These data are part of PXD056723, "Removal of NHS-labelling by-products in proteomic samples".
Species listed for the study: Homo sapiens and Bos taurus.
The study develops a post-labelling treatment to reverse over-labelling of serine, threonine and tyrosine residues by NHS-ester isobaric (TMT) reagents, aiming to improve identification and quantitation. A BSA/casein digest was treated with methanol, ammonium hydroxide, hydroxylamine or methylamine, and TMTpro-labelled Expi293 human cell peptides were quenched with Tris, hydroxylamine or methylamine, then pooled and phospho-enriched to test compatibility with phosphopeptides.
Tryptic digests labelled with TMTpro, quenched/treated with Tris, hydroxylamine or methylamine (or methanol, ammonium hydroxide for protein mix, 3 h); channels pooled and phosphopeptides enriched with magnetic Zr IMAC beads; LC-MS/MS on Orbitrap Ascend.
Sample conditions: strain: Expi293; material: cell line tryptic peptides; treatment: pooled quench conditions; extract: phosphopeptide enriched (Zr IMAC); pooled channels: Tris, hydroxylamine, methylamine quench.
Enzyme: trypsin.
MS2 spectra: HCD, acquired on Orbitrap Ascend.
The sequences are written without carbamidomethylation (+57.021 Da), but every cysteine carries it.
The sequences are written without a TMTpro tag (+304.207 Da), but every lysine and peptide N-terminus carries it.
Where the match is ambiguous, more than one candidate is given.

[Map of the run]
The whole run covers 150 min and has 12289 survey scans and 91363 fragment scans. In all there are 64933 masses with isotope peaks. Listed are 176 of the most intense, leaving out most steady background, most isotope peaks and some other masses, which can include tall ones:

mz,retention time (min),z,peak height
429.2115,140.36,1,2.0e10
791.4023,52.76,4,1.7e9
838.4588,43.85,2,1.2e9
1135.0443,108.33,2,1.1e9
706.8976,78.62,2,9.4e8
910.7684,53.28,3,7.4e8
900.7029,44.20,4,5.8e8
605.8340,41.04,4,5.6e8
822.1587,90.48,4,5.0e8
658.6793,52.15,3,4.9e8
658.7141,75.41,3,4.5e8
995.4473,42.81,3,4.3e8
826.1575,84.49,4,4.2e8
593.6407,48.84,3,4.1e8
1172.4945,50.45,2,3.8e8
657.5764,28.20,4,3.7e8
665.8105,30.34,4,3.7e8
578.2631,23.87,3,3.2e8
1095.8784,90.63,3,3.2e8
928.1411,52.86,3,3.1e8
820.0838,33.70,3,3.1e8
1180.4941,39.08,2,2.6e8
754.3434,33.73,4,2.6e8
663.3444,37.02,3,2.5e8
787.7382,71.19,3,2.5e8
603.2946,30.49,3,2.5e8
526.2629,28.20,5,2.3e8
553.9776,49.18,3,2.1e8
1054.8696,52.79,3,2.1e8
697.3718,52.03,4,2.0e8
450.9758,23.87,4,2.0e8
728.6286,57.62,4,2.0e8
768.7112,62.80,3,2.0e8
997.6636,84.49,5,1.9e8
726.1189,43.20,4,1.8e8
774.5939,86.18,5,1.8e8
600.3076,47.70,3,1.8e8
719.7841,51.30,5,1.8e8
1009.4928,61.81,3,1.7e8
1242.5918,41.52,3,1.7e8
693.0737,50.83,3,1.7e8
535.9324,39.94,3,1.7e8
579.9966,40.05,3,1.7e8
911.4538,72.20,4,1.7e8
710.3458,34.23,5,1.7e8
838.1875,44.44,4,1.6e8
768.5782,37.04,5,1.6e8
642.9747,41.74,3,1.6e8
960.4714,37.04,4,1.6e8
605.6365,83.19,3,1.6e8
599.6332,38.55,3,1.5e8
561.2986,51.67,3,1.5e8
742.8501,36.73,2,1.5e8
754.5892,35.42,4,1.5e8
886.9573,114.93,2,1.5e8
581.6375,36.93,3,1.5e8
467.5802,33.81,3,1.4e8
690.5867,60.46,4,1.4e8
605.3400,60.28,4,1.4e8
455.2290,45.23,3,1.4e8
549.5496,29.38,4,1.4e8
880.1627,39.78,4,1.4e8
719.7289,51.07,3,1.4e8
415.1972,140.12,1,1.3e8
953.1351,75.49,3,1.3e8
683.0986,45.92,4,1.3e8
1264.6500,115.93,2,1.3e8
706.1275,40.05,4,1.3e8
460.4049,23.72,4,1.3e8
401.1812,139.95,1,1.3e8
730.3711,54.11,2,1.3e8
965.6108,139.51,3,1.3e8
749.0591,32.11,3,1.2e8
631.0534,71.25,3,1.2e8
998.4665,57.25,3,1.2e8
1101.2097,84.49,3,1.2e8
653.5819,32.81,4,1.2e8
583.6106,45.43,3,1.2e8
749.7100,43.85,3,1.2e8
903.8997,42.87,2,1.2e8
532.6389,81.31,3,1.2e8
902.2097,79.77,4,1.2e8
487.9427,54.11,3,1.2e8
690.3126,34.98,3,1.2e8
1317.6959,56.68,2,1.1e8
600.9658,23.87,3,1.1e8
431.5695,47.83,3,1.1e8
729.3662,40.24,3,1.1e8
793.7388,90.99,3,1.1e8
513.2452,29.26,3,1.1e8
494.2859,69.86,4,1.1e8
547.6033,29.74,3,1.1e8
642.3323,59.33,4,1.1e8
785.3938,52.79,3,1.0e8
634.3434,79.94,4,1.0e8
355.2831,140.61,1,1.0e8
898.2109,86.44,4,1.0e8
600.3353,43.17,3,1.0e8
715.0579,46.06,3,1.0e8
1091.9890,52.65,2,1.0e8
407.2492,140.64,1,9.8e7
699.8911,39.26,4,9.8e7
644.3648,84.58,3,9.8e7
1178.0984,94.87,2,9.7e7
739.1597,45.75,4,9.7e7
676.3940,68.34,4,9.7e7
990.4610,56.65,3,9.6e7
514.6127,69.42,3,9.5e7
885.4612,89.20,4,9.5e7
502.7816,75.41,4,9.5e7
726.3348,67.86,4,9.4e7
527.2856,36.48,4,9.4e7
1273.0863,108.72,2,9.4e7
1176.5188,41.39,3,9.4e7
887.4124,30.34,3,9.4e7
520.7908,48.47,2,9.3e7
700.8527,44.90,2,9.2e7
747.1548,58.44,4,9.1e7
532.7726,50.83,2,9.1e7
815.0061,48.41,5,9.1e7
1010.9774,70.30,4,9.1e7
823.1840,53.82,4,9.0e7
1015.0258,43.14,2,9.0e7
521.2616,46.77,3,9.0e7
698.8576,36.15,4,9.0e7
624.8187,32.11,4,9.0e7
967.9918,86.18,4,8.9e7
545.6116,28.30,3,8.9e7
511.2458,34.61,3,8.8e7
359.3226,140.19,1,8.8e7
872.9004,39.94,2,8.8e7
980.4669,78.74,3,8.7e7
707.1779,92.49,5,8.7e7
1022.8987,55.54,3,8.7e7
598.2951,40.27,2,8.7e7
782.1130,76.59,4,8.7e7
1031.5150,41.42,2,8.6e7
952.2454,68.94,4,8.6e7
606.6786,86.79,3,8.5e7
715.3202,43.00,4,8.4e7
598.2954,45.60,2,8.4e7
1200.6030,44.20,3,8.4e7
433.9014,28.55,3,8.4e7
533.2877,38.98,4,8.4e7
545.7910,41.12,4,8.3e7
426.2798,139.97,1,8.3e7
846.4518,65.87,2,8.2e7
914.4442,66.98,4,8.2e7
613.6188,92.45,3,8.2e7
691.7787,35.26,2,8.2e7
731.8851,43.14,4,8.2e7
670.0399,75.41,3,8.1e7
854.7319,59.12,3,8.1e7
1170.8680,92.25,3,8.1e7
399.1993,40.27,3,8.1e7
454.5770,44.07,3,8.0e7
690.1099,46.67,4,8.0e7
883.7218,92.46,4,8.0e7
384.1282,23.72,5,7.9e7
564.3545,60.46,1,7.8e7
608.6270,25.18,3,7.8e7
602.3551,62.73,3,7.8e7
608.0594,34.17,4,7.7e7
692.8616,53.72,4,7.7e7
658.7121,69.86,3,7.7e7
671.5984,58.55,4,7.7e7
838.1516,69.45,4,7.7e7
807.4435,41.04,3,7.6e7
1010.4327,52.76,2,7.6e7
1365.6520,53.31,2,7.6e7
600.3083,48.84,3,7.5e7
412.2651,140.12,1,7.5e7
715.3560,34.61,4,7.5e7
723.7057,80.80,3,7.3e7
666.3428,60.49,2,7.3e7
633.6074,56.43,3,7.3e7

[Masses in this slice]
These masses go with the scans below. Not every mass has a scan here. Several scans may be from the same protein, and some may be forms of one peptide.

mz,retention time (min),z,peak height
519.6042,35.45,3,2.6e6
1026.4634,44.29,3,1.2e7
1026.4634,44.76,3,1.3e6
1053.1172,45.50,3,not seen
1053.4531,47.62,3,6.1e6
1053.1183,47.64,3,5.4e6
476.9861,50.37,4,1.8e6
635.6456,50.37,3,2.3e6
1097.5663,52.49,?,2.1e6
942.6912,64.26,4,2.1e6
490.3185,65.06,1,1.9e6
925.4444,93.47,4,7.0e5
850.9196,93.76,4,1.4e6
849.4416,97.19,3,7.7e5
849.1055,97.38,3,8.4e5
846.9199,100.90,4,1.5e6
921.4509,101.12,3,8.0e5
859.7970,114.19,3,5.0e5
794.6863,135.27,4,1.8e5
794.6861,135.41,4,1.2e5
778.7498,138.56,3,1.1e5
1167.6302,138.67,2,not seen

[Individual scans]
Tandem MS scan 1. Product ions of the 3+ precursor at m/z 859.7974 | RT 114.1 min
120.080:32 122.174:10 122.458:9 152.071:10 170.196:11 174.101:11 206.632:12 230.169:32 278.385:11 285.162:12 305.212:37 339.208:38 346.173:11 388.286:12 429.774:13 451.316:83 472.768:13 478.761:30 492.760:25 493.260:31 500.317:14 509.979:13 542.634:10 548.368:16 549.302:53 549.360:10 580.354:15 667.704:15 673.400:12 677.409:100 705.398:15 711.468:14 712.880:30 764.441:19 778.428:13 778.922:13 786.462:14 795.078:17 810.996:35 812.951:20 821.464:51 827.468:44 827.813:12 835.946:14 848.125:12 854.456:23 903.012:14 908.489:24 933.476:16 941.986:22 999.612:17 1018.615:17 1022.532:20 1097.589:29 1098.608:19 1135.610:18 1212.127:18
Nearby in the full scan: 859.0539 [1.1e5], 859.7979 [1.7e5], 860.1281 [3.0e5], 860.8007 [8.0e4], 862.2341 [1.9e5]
Sequences that fit:
1) SRS[Phospho]LGVLPFTLNSGSPEK	55%
2) S[Phospho]RSLGVLPFTLNSGSPEK	40%
The doubt is over which residue is modified.
Protein: Condensin-2 complex subunit D3 (NCAPD3, P42695)
Fragment annotation (best match): 677.41 y_3, 451.32 y_1, 549.30 b_7++, 821.46 y_5, 339.21 y_3++, 305.21 tag ion, 120.08 immonium F, 493.26 b_6++ isotope, 712.88 b_10-H2O++, 1097.59 b_7, 492.76 b_6++, 908.49 y_6, 941.99 b_15-H2O++, 1022.53 y_7, 764.44 y_4, 1135.61 y_8, 999.61 b_7-H3PO4, 580.35 y_2, 786.46 b_12-H3PO4++, 500.32 b_7-H3PO4++, 778.92 b_11++ isotope, 778.43 b_11++, 346.17 int(PFT)

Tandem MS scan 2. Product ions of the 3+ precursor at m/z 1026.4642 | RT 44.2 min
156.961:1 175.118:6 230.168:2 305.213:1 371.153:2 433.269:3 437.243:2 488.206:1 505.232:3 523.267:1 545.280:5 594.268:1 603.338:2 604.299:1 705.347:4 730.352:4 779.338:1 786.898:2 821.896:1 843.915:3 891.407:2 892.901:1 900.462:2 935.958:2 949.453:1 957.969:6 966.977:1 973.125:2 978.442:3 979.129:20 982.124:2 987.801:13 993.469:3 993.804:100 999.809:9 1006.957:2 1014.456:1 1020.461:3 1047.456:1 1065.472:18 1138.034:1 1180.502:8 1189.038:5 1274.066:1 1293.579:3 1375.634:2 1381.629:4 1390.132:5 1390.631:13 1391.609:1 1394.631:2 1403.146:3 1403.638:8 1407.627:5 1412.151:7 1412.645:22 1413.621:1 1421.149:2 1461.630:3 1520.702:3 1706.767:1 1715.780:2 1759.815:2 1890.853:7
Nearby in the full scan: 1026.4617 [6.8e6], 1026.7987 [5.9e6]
Sequences that fit:
1) QTS[Phospho]NRSEPSGEINIDSSGETVGSGER	80%
2) QT[Phospho]SNRSEPSGEINIDSSGETVGSGER	20%
The doubt is over which residue is modified.
Protein: Condensin-2 complex subunit D3 (NCAPD3, P42695)
Fragment annotation (best match): 993.80 prec-H3PO4+++, 1065.47 y_11, 1180.50 y_12, 1403.64 b_25-H3PO4++ isotope, 1890.85 y_19, 175.12 y_1, 957.97 b_15-H3PO4++, 1407.63 y_14, 1189.04 y_23++, 545.28 b_7-H3PO4++, 705.35 y_7, 730.35 b_11-H3PO4++, 1403.15 b_25-H3PO4++, 433.27 b_1, 843.92 b_13-H3PO4++, 1020.46 prec-H2O+++, 505.23 y_5, 1293.58 y_13, 1520.70 y_15, 978.44 y_10, 891.41 y_9, 603.34 b_3-H3PO4, 786.90 b_12-H3PO4++, 900.46 b_14-H3PO4++, 437.24 b_5-H3PO4++, 1006.96 b_15++, 371.15 int(EPSG), 1706.77 y_17, 949.45 b_14++, 488.21 y_5-NH3, 1274.07 y_25-H3PO4++, 1138.03 b_19-H3PO4++, 1047.46 y_11-H2O, 779.34 b_11++, 594.27 b_7++, 892.90 b_13++, 305.21 tag ion, 604.30 y_6

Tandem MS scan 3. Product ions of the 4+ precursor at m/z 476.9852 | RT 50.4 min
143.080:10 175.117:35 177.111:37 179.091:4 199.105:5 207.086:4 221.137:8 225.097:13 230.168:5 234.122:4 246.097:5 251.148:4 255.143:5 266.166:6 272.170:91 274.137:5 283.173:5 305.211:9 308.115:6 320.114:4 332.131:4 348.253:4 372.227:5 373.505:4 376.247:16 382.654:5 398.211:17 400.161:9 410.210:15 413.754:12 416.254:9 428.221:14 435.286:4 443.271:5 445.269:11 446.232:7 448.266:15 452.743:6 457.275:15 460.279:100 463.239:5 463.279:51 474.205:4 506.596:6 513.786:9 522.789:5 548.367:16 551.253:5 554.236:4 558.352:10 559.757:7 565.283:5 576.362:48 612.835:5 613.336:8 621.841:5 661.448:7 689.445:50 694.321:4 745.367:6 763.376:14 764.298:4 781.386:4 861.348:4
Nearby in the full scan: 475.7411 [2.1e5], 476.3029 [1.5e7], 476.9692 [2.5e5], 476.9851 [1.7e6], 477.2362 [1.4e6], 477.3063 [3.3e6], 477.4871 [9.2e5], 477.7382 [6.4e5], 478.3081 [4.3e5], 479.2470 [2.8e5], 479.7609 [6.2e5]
Sequences that fit:
1) ASLLHSMPTHSS[Phospho]PR	80%
2) ASLLHSMPTHS[Phospho]SPR	15%
The doubt is over which residue is modified.
Protein: CLIP-associating protein 2 (CLASP2, O75122)
Fragment annotation (best match): 272.17 y_2, 463.28 b_2, 689.45 b_4, 576.36 b_3, 175.12 y_1, 376.25 b_1, 548.37 a_3, 448.27 b_6-H2O++, 457.28 b_6++, 428.22 y_4-H3PO4, 763.38 y_7-H3PO4, 225.10 int(HS), 413.75 b_5++, 445.27 b_2-H2O, 558.35 b_3-H2O, 513.79 b_7-H2O++, 305.21 tag ion, 559.76 y_10-H3PO4++, 661.45 a_4, 255.14 y_2-NH3, 382.65 y_6++, 621.84 b_9++, 612.84 b_9-H2O++, 565.28 y_5-H3PO4, 199.11 int(PT), 522.79 b_7++, 207.09 int(HS-H2O), 251.15 int(LH), 764.30 y_6, 861.35 y_7, 332.13 y_5++, 435.29 a_2, 348.25 a_1

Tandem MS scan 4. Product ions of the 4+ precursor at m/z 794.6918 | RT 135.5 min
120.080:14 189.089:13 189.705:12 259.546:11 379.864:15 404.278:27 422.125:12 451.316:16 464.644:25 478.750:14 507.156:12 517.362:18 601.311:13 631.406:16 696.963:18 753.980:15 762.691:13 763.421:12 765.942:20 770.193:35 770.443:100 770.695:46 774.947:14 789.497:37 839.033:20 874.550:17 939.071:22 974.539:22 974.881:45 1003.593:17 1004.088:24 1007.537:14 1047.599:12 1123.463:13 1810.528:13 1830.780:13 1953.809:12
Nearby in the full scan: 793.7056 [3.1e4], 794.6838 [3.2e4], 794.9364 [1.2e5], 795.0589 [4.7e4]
Sequences that fit:
1) VLNTGS[Phospho]DVEEAVADALKKPAR	65%
2) VLNT[Phospho]GSDVEEAVADALKKPAR	35%
The doubt is over which residue is modified.
Protein: CLIP-associating protein 2 (CLASP2, O75122)
Fragment annotation (best match): 770.44 prec-H3PO4++++ isotope, 770.70 prec-H3PO4++++ 2nd isotope, 789.50 y_9++, 770.19 prec-H3PO4++++, 404.28 b_1, 464.64 y_7+++, 1004.09 y_13++ isotope, 939.07 y_12++, 839.03 y_10++, 517.36 b_2, 1003.59 y_13++, 874.55 y_11++, 631.41 b_3, 753.98 y_8++

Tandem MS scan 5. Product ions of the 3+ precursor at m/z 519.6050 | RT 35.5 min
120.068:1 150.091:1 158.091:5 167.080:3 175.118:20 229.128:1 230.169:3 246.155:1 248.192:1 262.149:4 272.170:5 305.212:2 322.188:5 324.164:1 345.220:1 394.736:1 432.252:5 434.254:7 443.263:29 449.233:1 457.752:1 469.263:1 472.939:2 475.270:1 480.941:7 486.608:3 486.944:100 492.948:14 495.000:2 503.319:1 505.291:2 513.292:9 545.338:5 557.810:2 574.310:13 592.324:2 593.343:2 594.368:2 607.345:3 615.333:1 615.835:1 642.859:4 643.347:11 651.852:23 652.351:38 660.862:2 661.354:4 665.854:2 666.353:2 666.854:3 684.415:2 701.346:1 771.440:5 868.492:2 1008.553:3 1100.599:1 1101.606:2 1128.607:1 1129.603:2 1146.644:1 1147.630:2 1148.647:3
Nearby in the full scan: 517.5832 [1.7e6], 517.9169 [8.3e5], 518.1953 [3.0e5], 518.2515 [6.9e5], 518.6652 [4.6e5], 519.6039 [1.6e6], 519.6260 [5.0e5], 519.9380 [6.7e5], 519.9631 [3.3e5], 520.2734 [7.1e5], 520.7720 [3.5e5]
Sequences that fit:
1) EAS[Phospho]PSRLSVAR	99%
Protein: CLIP-associating protein 2 (CLASP2, O75122)
Fragment annotation: 486.94 prec-H3PO4+++, 443.26 y_8++, 175.12 y_1, 574.31 b_3-H3PO4, 513.29 y_10-H3PO4++, 434.25 b_1, 545.34 y_5, 432.25 y_4, 158.09 y_1-NH3, 771.44 y_7-NH3, 642.86 b_10-H3PO4++, 607.35 b_9-H3PO4++, 305.21 tag ion, 557.81 b_8-H3PO4++, 505.29 b_2, 684.42 y_6-NH3, 868.49 y_8-NH3, 457.75 b_6-H3PO4++, 229.13 y_2-NH3, 246.16 y_2, 345.22 y_3, 394.74 y_7++

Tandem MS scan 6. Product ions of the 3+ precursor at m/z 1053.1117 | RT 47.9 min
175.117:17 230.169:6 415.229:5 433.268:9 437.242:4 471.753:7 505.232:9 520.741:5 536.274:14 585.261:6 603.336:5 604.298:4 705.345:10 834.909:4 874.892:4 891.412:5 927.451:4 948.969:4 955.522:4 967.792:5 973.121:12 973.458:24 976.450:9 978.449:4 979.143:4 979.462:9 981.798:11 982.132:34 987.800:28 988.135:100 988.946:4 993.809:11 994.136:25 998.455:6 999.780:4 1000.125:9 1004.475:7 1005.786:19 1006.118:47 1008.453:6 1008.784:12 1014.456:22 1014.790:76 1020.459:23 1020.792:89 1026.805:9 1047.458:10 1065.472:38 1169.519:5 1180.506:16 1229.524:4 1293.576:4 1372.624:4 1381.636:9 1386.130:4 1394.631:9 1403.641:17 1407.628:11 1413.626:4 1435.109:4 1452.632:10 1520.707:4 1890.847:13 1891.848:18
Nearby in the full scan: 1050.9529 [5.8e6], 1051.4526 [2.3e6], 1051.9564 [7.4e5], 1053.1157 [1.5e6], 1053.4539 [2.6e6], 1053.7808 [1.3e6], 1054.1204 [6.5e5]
Sequences that fit:
1) QTS[Phospho]NRS[Phospho]EPSGEINIDSSGETVGSGER	75%
2) QT[Phospho]SNRS[Phospho]EPSGEINIDSSGETVGSGER	25%
The doubt is over which residue is modified.
Protein: Condensin-2 complex subunit D3 (NCAPD3, P42695)
Fragment annotation (best match): 1065.47 y_11, 1020.46 prec-H3PO4+++, 1891.85 y_19 isotope, 175.12 y_1, 1180.51 y_12, 1890.85 y_19, 1407.63 y_14, 705.35 y_7, 1047.46 prec-NH3+++, 505.23 y_5, 433.27 b_1, 585.26 b_7-H3PO4++, 603.34 b_3-H3PO4, 891.41 y_9, 520.74 b_6-H3PO4++, 1169.52 b_7-H3PO4, 1293.58 y_13, 437.24 b_5-H3PO4++, 978.45 y_10, 1520.71 y_15, 604.30 y_6

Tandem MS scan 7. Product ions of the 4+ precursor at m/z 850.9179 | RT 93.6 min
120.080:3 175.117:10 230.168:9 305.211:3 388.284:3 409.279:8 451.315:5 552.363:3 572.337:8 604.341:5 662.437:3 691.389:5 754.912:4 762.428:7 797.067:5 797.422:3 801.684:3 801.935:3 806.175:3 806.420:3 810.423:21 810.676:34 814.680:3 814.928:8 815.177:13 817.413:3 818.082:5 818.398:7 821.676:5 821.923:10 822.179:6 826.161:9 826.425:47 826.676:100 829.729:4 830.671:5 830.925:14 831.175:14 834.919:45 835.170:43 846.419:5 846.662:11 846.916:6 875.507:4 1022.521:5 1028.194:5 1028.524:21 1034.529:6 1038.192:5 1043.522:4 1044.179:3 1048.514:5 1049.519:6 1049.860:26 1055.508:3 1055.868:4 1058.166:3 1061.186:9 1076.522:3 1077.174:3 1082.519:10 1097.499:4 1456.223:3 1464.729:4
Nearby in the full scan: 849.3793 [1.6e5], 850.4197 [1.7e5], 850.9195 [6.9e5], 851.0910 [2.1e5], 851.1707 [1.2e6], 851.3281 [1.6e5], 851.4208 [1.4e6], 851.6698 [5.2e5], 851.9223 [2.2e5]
Sequences that fit:
1) GVTEAIQNFSFRS[Phospho]QEDM[Oxidation]NEPLKR	50%
2) GVTEAIQNFS[Phospho]FRSQEDM[Oxidation]NEPLKR	40%
The doubt is over which residue is modified.
Protein: CLIP-associating protein 2 (CLASP2, O75122)
Fragment annotation (best match): 826.68 prec-H3PO4++++ isotope, 826.43 prec-H3PO4++++, 834.92 prec-CH4SO++++, 835.17 prec-CH4SO++++ isotope, 846.66 prec-NH3++++, 175.12 y_1, 409.28 y_4++, 572.34 y_7-CH4SO++, 762.43 b_5, 846.92 prec-NH3++++ isotope, 604.34 y_7++, 846.42 prec-H2O++++, 1048.51 b_16-H3PO4++, 691.39 b_4, 875.51 b_6, 1097.50 b_16++, 305.21 tag ion, 120.08 immonium F

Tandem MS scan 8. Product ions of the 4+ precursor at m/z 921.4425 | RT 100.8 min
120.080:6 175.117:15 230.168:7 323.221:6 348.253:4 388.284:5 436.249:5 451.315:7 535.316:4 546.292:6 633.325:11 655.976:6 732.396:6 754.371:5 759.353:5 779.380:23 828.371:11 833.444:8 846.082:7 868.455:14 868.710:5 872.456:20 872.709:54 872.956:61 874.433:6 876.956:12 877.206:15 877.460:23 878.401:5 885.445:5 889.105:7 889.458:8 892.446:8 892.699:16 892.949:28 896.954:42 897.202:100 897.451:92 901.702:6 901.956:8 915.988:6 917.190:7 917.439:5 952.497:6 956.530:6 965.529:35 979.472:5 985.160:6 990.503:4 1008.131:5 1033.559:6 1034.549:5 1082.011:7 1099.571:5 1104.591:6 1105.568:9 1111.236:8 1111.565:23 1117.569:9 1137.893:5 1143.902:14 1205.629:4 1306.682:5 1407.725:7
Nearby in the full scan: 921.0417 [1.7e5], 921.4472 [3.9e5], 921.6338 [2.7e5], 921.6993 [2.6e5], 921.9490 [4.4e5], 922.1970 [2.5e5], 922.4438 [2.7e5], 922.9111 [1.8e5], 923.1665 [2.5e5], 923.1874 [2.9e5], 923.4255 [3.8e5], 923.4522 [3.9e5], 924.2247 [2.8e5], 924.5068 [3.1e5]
Sequences that fit:
1) MVS[Phospho]QSQPGSRSGS[Phospho]PGRVLTTTALSTVSSGVQR	35%
2) MVSQS[Phospho]QPGSRSGS[Phospho]PGRVLTTTALSTVSSGVQR	25%
3) MVSQSQPGS[Phospho]RSGS[Phospho]PGRVLTTTALSTVSSGVQR	10%
4) MVSQSQPGSRS[Phospho]GS[Phospho]PGRVLTTTALSTVSSGVQR	10%
The doubt is over which residue is modified.
Protein: CLIP-associating protein 2 (CLASP2, O75122), if the peptide is right
Fragment annotation (best match): 897.20 prec-H3PO4++++ isotope, 897.45 prec-H3PO4++++ 2nd isotope, 896.95 prec-H3PO4++++, 965.53 y_19++, 175.12 y_1, 633.33 y_6, 828.37 b_13-H3PO4++, 833.44 y_8, 917.19 prec-NH3++++, 1407.73 y_14, 732.40 y_7, 1104.59 y_11, 546.29 y_5, 956.53 y_19-H2O++, 1033.56 y_10, 1306.68 y_13, 759.35 b_18+++, 436.25 b_1, 917.44 prec-NH3++++ isotope, 1205.63 y_12, 535.32 b_2

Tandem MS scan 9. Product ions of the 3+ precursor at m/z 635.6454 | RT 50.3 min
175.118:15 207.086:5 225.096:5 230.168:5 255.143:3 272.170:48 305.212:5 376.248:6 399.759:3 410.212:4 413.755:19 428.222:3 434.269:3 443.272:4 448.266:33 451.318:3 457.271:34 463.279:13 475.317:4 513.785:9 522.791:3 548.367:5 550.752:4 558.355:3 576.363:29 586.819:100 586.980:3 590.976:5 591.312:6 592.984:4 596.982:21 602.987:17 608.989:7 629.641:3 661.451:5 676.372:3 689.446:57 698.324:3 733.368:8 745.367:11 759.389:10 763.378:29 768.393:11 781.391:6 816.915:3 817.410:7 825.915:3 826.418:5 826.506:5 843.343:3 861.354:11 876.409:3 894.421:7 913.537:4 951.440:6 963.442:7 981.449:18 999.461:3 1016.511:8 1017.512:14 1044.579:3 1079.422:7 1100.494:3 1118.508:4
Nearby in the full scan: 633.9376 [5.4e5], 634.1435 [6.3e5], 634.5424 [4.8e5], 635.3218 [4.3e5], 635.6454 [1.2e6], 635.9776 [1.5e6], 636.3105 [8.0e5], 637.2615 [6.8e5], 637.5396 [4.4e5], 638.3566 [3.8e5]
Sequences that fit:
1) ASLLHSMPTHSS[Phospho]PR	95%
Protein: CLIP-associating protein 2 (CLASP2, O75122)
Fragment annotation: 689.45 b_4, 272.17 y_2, 457.27 b_6++, 448.27 b_6-H2O++, 576.36 b_3, 763.38 y_7-H3PO4, 413.76 b_5++, 981.45 y_9-H3PO4, 602.99 prec-H3PO4+++, 175.12 y_1, 463.28 b_2, 861.35 y_7, 768.39 b_12-H3PO4++, 513.79 b_7-H2O++, 894.42 y_8-H3PO4, 1079.42 y_9, 376.25 b_1, 305.21 tag ion, 661.45 a_4, 826.51 b_5, 548.37 a_3, 207.09 int(HS-H2O), 225.10 int(HS), 1118.51 y_10-H3PO4, 913.54 b_6, 255.14 y_2-NH3, 558.36 b_3-H2O, 1044.58 b_7, 428.22 y_4-H3PO4, 522.79 b_7++, 843.34 y_7-H2O, 816.92 b_13-H3PO4++, 629.64 prec-H2O+++

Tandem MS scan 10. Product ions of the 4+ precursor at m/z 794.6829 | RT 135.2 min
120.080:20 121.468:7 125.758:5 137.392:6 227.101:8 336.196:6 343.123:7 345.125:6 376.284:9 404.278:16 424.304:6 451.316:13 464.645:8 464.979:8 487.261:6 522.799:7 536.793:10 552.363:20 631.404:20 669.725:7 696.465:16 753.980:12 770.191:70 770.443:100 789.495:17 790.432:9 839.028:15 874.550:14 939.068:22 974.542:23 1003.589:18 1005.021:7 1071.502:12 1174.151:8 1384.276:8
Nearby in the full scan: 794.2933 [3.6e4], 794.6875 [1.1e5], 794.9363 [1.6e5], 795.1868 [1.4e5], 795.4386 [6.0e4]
Sequences that fit:
1) VLNTGS[Phospho]DVEEAVADALKKPAR	70%
2) VLNT[Phospho]GSDVEEAVADALKKPAR	30%
The doubt is over which residue is modified.
Protein: CLIP-associating protein 2 (CLASP2, O75122)
Fragment annotation (best match): 770.44 prec-H3PO4++++ isotope, 770.19 prec-H3PO4++++, 939.07 y_12++, 631.40 b_3, 1003.59 y_13++, 789.50 y_9++, 696.47 y_7++, 404.28 b_1, 839.03 y_10++, 874.55 y_11++, 753.98 y_8++, 1071.50 b_7, 376.28 a_1, 790.43 prec-NH3++++, 464.98 y_7+++ isotope, 464.65 y_7+++

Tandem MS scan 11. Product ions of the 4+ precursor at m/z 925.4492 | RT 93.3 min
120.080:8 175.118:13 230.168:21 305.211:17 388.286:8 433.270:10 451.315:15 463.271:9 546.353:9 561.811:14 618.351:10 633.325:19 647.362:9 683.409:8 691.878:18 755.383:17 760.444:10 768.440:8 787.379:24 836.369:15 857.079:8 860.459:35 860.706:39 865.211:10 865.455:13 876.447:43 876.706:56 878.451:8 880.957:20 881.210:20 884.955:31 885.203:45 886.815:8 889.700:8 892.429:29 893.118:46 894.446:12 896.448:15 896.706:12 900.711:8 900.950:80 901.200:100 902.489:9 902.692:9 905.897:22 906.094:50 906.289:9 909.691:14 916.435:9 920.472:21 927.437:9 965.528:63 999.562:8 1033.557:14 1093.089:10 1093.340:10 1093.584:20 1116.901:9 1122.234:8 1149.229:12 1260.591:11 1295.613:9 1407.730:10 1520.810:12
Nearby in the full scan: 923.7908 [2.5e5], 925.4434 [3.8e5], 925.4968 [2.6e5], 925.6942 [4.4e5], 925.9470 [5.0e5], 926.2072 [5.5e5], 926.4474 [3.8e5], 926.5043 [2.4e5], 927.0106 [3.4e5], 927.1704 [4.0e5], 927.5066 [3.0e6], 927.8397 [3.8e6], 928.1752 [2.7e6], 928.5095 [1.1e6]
Sequences that fit:
1) M[Oxidation]VS[Phospho]QSQPGSRSGS[Phospho]PGRVLTTTALSTVSSGVQR	30%
2) M[Oxidation]VSQS[Phospho]QPGSRSGS[Phospho]PGRVLTTTALSTVSSGVQR	15%
The doubt is over which residue is modified.
Protein: CLIP-associating protein 2 (CLASP2, O75122), if the peptide is right
Fragment annotation (best match): 901.20 prec-H3PO4++++ isotope, 900.95 prec-H3PO4++++, 965.53 y_19++, 920.47 y_9, 633.33 y_6, 305.21 tag ion, 836.37 b_13-H3PO4++, 1033.56 y_10, 175.12 y_1, 1520.81 y_15, 1407.73 y_14

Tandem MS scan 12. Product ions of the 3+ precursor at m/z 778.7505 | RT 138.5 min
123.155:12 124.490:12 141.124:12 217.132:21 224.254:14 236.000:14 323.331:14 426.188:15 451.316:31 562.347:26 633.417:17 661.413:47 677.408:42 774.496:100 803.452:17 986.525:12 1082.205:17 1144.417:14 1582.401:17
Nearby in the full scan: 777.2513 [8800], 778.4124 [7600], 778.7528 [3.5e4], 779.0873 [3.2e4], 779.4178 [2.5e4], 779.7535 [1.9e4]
Sequences that fit:
1) SLGVLPFTLNSGS[Phospho]PEK	85%
Protein: Condensin-2 complex subunit D3 (NCAPD3, P42695)
Fragment annotation: 774.50 b_5, 661.41 b_4, 677.41 y_3, 451.32 y_1, 562.35 b_3, 633.42 a_4, 803.45 y_5-H3PO4

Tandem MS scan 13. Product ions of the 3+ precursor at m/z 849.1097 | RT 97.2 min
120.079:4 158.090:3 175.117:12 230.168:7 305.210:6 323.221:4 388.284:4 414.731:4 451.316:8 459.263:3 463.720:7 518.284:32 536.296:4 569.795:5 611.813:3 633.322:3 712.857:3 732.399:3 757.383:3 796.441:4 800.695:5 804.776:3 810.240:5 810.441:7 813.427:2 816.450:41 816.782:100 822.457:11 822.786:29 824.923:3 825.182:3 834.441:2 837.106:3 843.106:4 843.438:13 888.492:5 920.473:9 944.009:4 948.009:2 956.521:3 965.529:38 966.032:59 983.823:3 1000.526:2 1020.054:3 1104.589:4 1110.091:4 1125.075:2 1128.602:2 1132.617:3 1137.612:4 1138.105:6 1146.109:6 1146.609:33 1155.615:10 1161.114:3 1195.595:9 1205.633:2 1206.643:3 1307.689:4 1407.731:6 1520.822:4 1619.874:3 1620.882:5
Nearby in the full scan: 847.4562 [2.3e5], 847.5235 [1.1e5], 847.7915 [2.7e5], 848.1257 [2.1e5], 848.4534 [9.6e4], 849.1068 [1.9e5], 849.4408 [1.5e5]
Sequences that fit:
1) SGS[Phospho]PGRVLTTTALSTVSSGVQR	85%
2) S[Phospho]GSPGRVLTTTALSTVSSGVQR	10%
The doubt is over which residue is modified.
Protein: CLIP-associating protein 2 (CLASP2, O75122)
Fragment annotation (best match): 816.78 prec-H3PO4+++ isotope, 966.03 y_19++ isotope, 816.45 prec-H3PO4+++, 965.53 y_19++, 518.28 b_3-H3PO4, 843.44 prec-NH3+++, 175.12 y_1, 920.47 y_9, 810.44 y_16++, 463.72 b_6++, 1407.73 y_14, 305.21 tag ion, 1620.88 y_16 isotope, 888.49 y_17++, 569.80 b_8++, 414.73 b_6-H3PO4++, 843.11 prec-H2O+++, 1104.59 y_11, 1520.82 y_15, 1619.87 y_16, 1206.64 y_12 isotope, 611.81 b_9-NH3++, 956.52 y_19-H2O++, 158.09 y_1-NH3, 633.32 y_6, 459.26 y_4, 732.40 y_7, 712.86 b_11-NH3++, 1000.53 b_17++, 813.43 b_13++, 1205.63 y_12

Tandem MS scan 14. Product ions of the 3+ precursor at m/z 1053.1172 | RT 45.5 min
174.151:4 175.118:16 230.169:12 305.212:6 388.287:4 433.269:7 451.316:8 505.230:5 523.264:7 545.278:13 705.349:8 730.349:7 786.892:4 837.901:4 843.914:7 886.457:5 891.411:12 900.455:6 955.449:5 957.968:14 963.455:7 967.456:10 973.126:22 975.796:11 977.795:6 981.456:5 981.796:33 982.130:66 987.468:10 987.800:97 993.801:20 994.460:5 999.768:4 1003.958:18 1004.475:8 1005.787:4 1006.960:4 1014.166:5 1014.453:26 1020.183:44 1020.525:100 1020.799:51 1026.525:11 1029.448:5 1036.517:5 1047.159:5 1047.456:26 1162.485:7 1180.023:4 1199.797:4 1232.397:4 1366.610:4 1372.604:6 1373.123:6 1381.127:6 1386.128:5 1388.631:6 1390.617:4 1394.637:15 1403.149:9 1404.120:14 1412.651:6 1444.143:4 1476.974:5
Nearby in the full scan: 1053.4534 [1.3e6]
Sequences that fit:
1) QTSNRS[Phospho]EPSGEINIDS[Phospho]SGETVGSGER	20%
2) QTSNRS[Phospho]EPSGEINIDSS[Phospho]GETVGSGER	20%
3) QTS[Phospho]NRSEPSGEINIDS[Phospho]SGETVGSGER	15%
4) QTS[Phospho]NRSEPSGEINIDSS[Phospho]GETVGSGER	15%
The doubt is over which residue is modified.
Protein: Condensin-2 complex subunit D3 (NCAPD3, P42695), if the peptide is right
Fragment annotation (best match): 175.12 y_1, 957.97 b_15-H3PO4++, 545.28 b_7-H3PO4++, 891.41 y_9, 705.35 y_7, 730.35 b_11-H3PO4++, 843.91 b_13-H3PO4++, 433.27 b_1, 1162.49 b_18++, 305.21 tag ion, 900.46 b_14-H3PO4++, 505.23 y_5, 1006.96 b_15++, 786.89 b_12-H3PO4++

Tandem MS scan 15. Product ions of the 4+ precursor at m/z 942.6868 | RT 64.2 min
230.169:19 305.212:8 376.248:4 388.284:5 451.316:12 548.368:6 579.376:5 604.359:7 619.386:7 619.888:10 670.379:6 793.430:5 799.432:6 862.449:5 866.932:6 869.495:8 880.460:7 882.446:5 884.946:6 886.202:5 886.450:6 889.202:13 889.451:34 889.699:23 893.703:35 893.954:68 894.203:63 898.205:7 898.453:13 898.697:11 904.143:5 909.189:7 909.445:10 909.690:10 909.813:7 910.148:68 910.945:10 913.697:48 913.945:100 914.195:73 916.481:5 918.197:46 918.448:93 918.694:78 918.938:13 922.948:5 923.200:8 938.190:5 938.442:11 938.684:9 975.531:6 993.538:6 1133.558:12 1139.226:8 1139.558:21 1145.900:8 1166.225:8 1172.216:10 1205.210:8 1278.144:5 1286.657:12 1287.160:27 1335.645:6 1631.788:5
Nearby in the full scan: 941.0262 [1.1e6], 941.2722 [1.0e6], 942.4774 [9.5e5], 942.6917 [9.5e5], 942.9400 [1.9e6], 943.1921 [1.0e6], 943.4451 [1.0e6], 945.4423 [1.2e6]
Sequences that fit:
1) SSGSVASLPQS[Phospho]DRSSSSS[Phospho]QESLNRPFSSK	10%
2) SSGSVASLPQSDRSS[Phospho]SSS[Phospho]QESLNRPFSSK	10%
3) SSGSVASLPQSDRS[Phospho]SSSS[Phospho]QESLNRPFSSK	10%
4) SSGSVASLPQS[Phospho]DRSSSS[Phospho]SQESLNRPFSSK	5%
The doubt is over which residue is modified.
Protein: CLIP-associating protein 2 (CLASP2, O75122), if the peptide is right
Fragment annotation (best match): 918.45 prec-H3PO4++++ isotope, 918.69 prec-H3PO4++++ 2nd isotope, 918.20 prec-H3PO4++++, 918.94 prec-H3PO4++++ 3rd isotope, 451.32 y_1, 938.44 prec-NH3++++, 938.68 prec-NH3++++ isotope, 305.21 tag ion, 869.50 y_5, 880.46 b_7, 670.38 y_9++, 993.54 b_8, 975.53 b_8-H2O, 866.93 b_15-H3PO4++, 938.19 prec-H2O++++, 793.43 b_6, 862.45 b_7-H2O

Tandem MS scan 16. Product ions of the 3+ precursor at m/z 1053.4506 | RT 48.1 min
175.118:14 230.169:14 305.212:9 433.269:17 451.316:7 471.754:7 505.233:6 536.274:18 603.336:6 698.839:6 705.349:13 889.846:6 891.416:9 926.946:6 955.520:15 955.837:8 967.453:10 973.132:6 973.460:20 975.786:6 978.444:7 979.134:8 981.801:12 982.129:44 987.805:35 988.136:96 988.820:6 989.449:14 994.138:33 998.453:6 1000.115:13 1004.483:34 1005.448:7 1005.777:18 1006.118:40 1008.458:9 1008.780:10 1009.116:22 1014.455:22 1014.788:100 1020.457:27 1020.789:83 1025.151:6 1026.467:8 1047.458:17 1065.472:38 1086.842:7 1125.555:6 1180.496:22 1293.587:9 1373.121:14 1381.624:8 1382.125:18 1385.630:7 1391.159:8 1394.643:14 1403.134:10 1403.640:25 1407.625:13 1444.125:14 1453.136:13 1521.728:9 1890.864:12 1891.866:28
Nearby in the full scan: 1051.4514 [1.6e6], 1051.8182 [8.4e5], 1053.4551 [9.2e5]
Sequences that fit:
1) QTS[Phospho]NRS[Phospho]EPSGEINIDSSGETVGSGER at M+1	50%
2) QT[Phospho]SNRS[Phospho]EPSGEINIDSSGETVGSGER at M+1	20%
3) QTS[Phospho]NRSEPS[Phospho]GEINIDSSGETVGSGER at M+1	5%
4) QTSNRS[Phospho]EPS[Phospho]GEINIDSSGETVGSGER at M+1	5%
The doubt is over which residue is modified.
Protein: Condensin-2 complex subunit D3 (NCAPD3, P42695), if the peptide is right
Fragment annotation (best match): 1020.79 prec-H3PO4+++ isotope, 1065.47 y_11, 1891.87 y_19 isotope, 1020.46 prec-H3PO4+++, 1180.50 y_12, 1047.46 prec-NH3+++, 433.27 b_1, 175.12 y_1, 1407.63 y_14, 705.35 y_7, 1890.86 y_19, 891.42 y_9, 305.21 tag ion, 1293.59 y_13, 978.44 y_10, 505.23 y_5, 603.34 b_3-H3PO4

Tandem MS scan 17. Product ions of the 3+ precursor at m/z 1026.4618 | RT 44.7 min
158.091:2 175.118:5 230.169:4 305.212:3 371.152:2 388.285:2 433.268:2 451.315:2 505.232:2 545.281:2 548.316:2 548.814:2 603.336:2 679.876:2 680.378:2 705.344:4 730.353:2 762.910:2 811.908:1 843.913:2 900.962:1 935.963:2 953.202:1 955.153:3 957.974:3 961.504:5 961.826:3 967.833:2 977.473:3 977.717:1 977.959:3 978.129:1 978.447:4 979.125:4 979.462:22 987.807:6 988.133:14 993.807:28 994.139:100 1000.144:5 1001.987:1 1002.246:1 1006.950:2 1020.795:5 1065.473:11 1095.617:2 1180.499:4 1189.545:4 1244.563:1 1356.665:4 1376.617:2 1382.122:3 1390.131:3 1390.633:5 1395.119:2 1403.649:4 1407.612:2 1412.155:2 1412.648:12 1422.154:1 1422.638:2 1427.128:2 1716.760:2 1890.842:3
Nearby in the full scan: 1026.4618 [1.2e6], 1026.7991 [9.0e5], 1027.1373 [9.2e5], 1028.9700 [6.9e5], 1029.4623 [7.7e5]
Sequences that fit:
1) QTS[Phospho]NRSEPSGEINIDSSGETVGSGER	45%
2) QTSNRS[Phospho]EPSGEINIDSSGETVGSGER	25%
3) QT[Phospho]SNRSEPSGEINIDSSGETVGSGER	15%
The doubt is over which residue is modified.
Protein: Condensin-2 complex subunit D3 (NCAPD3, P42695)
Fragment annotation (best match): 993.81 prec-H3PO4+++, 1065.47 y_11, 1020.80 prec-NH3+++, 175.12 y_1, 1180.50 y_12, 705.34 y_7, 978.45 y_10, 957.97 b_15-H3PO4++, 1890.84 y_19, 305.21 tag ion, 545.28 b_7-H3PO4++, 730.35 b_11-H3PO4++, 1407.61 y_14, 843.91 b_13-H3PO4++, 1006.95 b_15++, 371.15 int(EPSG), 433.27 b_1, 603.34 b_3-H3PO4, 505.23 y_5, 158.09 y_1-NH3

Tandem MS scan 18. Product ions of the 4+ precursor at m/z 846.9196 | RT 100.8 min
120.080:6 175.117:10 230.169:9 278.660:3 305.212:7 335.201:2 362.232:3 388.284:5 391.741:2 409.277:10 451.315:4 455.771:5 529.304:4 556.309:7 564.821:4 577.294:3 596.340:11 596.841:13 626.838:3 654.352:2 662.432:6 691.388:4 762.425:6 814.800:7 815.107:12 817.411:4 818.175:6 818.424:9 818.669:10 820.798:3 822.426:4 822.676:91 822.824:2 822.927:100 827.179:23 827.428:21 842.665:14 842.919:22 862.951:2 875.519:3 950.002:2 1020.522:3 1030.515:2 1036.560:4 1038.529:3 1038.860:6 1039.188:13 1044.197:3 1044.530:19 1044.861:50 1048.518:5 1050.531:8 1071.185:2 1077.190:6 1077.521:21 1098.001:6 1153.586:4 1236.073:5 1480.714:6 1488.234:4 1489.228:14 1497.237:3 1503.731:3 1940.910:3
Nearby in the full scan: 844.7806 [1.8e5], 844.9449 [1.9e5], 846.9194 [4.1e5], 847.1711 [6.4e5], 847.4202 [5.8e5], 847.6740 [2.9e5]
Sequences that fit:
1) GVTEAIQNFSFRS[Phospho]QEDMNEPLKR	50%
2) GVTEAIQNFS[Phospho]FRSQEDMNEPLKR	35%
The doubt is over which residue is modified.
Protein: CLIP-associating protein 2 (CLASP2, O75122)
Fragment annotation (best match): 842.92 prec-NH3++++ isotope, 842.67 prec-NH3++++, 596.84 y_7++ isotope, 596.34 y_7++, 175.12 y_1, 409.28 y_4++, 305.21 tag ion, 120.08 immonium F, 762.43 b_5, 1048.52 b_16-H3PO4++, 691.39 b_4, 822.43 prec-H3PO4++++, 362.23 b_1

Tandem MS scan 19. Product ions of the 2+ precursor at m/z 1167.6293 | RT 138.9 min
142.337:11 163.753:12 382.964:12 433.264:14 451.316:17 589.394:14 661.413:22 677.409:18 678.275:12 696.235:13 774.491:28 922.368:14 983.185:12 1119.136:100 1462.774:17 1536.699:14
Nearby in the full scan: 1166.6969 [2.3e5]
The same neutral mass as scan 12, in a different charge state and at about the same time. Recurring here: that scan's b_4, b_5, y_1 and y_3.
Sequences that fit:
1) SLGVLPFTLNSGS[Phospho]PEK	65%
2) SLGVLPFTLNS[Phospho]GSPEK	15%
3) SLGVLPFT[Phospho]LNSGSPEK	5%
The doubt is over which residue is modified.
Protein: Condensin-2 complex subunit D3 (NCAPD3, P42695)
Fragment annotation (best match): 774.49 b_5, 661.41 b_4, 677.41 y_3, 451.32 y_1, 1462.77 y_11-H3PO4

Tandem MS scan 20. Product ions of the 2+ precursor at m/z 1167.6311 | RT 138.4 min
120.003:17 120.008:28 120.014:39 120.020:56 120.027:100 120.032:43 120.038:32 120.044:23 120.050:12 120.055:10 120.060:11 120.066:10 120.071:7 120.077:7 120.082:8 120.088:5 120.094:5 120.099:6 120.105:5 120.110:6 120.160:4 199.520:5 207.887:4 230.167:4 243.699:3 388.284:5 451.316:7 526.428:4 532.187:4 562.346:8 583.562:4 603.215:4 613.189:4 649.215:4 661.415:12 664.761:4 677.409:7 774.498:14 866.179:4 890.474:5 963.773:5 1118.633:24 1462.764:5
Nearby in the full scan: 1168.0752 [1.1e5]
The same neutral mass as scan 12, in a different charge state and at about the same time. Recurring here: scan 12's b_3, b_4, b_5, y_1 and y_3.
Sequences that fit:
1) SLGVLPFTLNSGS[Phospho]PEK	55%
2) SLGVLPFTLNS[Phospho]GSPEK	35%
The doubt is over which residue is modified.
Protein: Condensin-2 complex subunit D3 (NCAPD3, P42695)
Fragment annotation (best match): 1118.63 prec-H3PO4++, 774.50 b_5, 661.42 b_4, 562.35 b_3, 677.41 y_3, 451.32 y_1, 1462.76 y_11-H3PO4

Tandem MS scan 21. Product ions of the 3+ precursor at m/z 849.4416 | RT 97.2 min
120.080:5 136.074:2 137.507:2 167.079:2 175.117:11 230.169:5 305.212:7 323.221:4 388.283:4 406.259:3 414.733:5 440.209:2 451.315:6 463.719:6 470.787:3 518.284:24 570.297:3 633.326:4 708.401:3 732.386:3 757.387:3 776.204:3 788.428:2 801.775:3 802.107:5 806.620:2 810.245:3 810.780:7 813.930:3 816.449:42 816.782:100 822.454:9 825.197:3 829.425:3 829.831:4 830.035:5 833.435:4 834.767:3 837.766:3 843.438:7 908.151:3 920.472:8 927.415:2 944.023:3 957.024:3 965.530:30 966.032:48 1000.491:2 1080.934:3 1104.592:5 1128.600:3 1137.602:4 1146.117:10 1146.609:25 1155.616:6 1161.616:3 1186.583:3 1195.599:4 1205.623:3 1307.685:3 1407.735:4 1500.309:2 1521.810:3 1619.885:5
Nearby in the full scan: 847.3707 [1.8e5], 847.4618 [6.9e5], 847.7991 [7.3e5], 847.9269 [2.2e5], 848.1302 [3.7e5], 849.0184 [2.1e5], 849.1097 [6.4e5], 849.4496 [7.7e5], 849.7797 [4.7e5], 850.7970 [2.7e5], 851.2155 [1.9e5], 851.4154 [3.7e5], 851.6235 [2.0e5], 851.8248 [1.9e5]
Sequences that fit:
1) SGS[Phospho]PGRVLTTTALSTVSSGVQR at M+1	70%
2) S[Phospho]GSPGRVLTTTALSTVSSGVQR at M+1	15%
The doubt is over which residue is modified.
Protein: CLIP-associating protein 2 (CLASP2, O75122)
Fragment annotation (best match): 816.78 prec-H3PO4+++ isotope, 966.03 y_19++ isotope, 816.45 prec-H3PO4+++, 965.53 y_19++, 518.28 b_3-H3PO4, 175.12 y_1, 920.47 y_9, 843.44 prec-NH3+++, 305.21 tag ion, 463.72 b_6++, 1104.59 y_11, 1619.89 y_16, 414.73 b_6-H3PO4++, 833.44 y_8, 1407.74 y_14, 633.33 y_6, 957.02 y_19-NH3++, 732.39 y_7

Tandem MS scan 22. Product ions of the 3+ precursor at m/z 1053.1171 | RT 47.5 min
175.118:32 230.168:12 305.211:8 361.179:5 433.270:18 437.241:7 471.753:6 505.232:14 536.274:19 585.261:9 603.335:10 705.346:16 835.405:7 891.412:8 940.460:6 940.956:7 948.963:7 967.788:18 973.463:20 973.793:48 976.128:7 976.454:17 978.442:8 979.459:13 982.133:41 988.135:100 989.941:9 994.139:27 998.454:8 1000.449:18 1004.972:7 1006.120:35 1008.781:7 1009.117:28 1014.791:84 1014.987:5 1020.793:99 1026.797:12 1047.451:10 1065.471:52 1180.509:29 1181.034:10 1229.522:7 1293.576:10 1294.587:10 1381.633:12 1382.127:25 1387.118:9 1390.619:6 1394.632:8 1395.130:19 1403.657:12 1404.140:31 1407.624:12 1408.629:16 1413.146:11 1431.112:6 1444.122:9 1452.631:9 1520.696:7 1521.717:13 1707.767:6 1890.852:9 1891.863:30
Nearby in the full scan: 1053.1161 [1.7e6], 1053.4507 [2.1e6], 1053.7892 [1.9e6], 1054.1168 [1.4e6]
Sequences that fit:
1) QTS[Phospho]NRS[Phospho]EPSGEINIDSSGETVGSGER	75%
2) QT[Phospho]SNRS[Phospho]EPSGEINIDSSGETVGSGER	25%
The doubt is over which residue is modified.
Protein: Condensin-2 complex subunit D3 (NCAPD3, P42695)
Fragment annotation (best match): 1065.47 y_11, 175.12 y_1, 1180.51 y_12, 433.27 b_1, 1408.63 y_14 isotope, 705.35 y_7, 505.23 y_5, 1407.62 y_14, 1294.59 y_13 isotope, 603.34 b_3-H3PO4, 1047.45 prec-NH3+++, 1293.58 y_13, 1890.85 y_19, 585.26 b_7-H3PO4++, 891.41 y_9, 305.21 tag ion, 978.44 y_10, 1520.70 y_15, 437.24 b_5-H3PO4++, 361.18 y_3

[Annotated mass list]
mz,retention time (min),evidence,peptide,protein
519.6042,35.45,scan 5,EAS[Phospho]PSRLSVAR,CLASP2
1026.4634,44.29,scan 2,QTS[Phospho]NRSEPSGEINIDSSGETVGSGER (site uncertain),NCAPD3
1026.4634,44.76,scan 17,QTS[Phospho]NRSEPSGEINIDSSGETVGSGER (site uncertain),NCAPD3
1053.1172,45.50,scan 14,QTSNRS[Phospho]EPSGEINIDS[Phospho]SGETVGSGER (only a guess),"NCAPD3, if the peptide is right"
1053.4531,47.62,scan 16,QTS[Phospho]NRS[Phospho]EPSGEINIDSSGETVGSGER at M+1 (uncertain),"NCAPD3, if the peptide is right"
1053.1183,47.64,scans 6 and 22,QTS[Phospho]NRS[Phospho]EPSGEINIDSSGETVGSGER (site uncertain),NCAPD3
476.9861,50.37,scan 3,ASLLHSMPTHSS[Phospho]PR (site uncertain),CLASP2
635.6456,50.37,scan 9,ASLLHSMPTHSS[Phospho]PR,CLASP2
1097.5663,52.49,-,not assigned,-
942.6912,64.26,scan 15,SSGSVASLPQS[Phospho]DRSSSSS[Phospho]QESLNRPFSSK (only a guess),"CLASP2, if the peptide is right"
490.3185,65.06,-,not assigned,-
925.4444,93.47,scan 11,M[Oxidation]VS[Phospho]QSQPGSRSGS[Phospho]PGRVLTTTALSTVSSGVQR (only a guess),"CLASP2, if the peptide is right"
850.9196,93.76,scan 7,GVTEAIQNFSFRS[Phospho]QEDM[Oxidation]NEPLKR (site uncertain),CLASP2
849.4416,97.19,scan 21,SGS[Phospho]PGRVLTTTALSTVSSGVQR at M+1 (site uncertain),CLASP2
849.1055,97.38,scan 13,SGS[Phospho]PGRVLTTTALSTVSSGVQR (site uncertain),CLASP2
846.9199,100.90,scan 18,GVTEAIQNFSFRS[Phospho]QEDMNEPLKR (site uncertain),CLASP2
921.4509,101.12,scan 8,MVS[Phospho]QSQPGSRSGS[Phospho]PGRVLTTTALSTVSSGVQR (only a guess),"CLASP2, if the peptide is right"
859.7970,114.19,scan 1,SRS[Phospho]LGVLPFTLNSGSPEK (site uncertain),NCAPD3
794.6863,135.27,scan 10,VLNTGS[Phospho]DVEEAVADALKKPAR (site uncertain),CLASP2
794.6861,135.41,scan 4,VLNTGS[Phospho]DVEEAVADALKKPAR (site uncertain),CLASP2
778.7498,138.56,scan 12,SLGVLPFTLNSGS[Phospho]PEK,NCAPD3
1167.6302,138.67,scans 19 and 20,SLGVLPFTLNSGS[Phospho]PEK (site uncertain),NCAPD3

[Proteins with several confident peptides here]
- Scans 1, 2, 6, 12, 17, 19, 20 and 22: 3 peptides of Condensin-2 complex subunit D3 (NCAPD3, P42695). These scans cover residues 515-540 and 1370-1387 of its 1498 residues. Scans 14 and 16 may belong here too.
- Scans 3, 4, 5, 7, 9, 10, 13, 18 and 21: 5 peptides of CLIP-associating protein 2 (CLASP2, O75122). These scans cover residues 461-482, 505-515, 591-611, 943-965 and 1002-1015 of its 1294 residues. Scans 8, 11 and 15 may belong here too.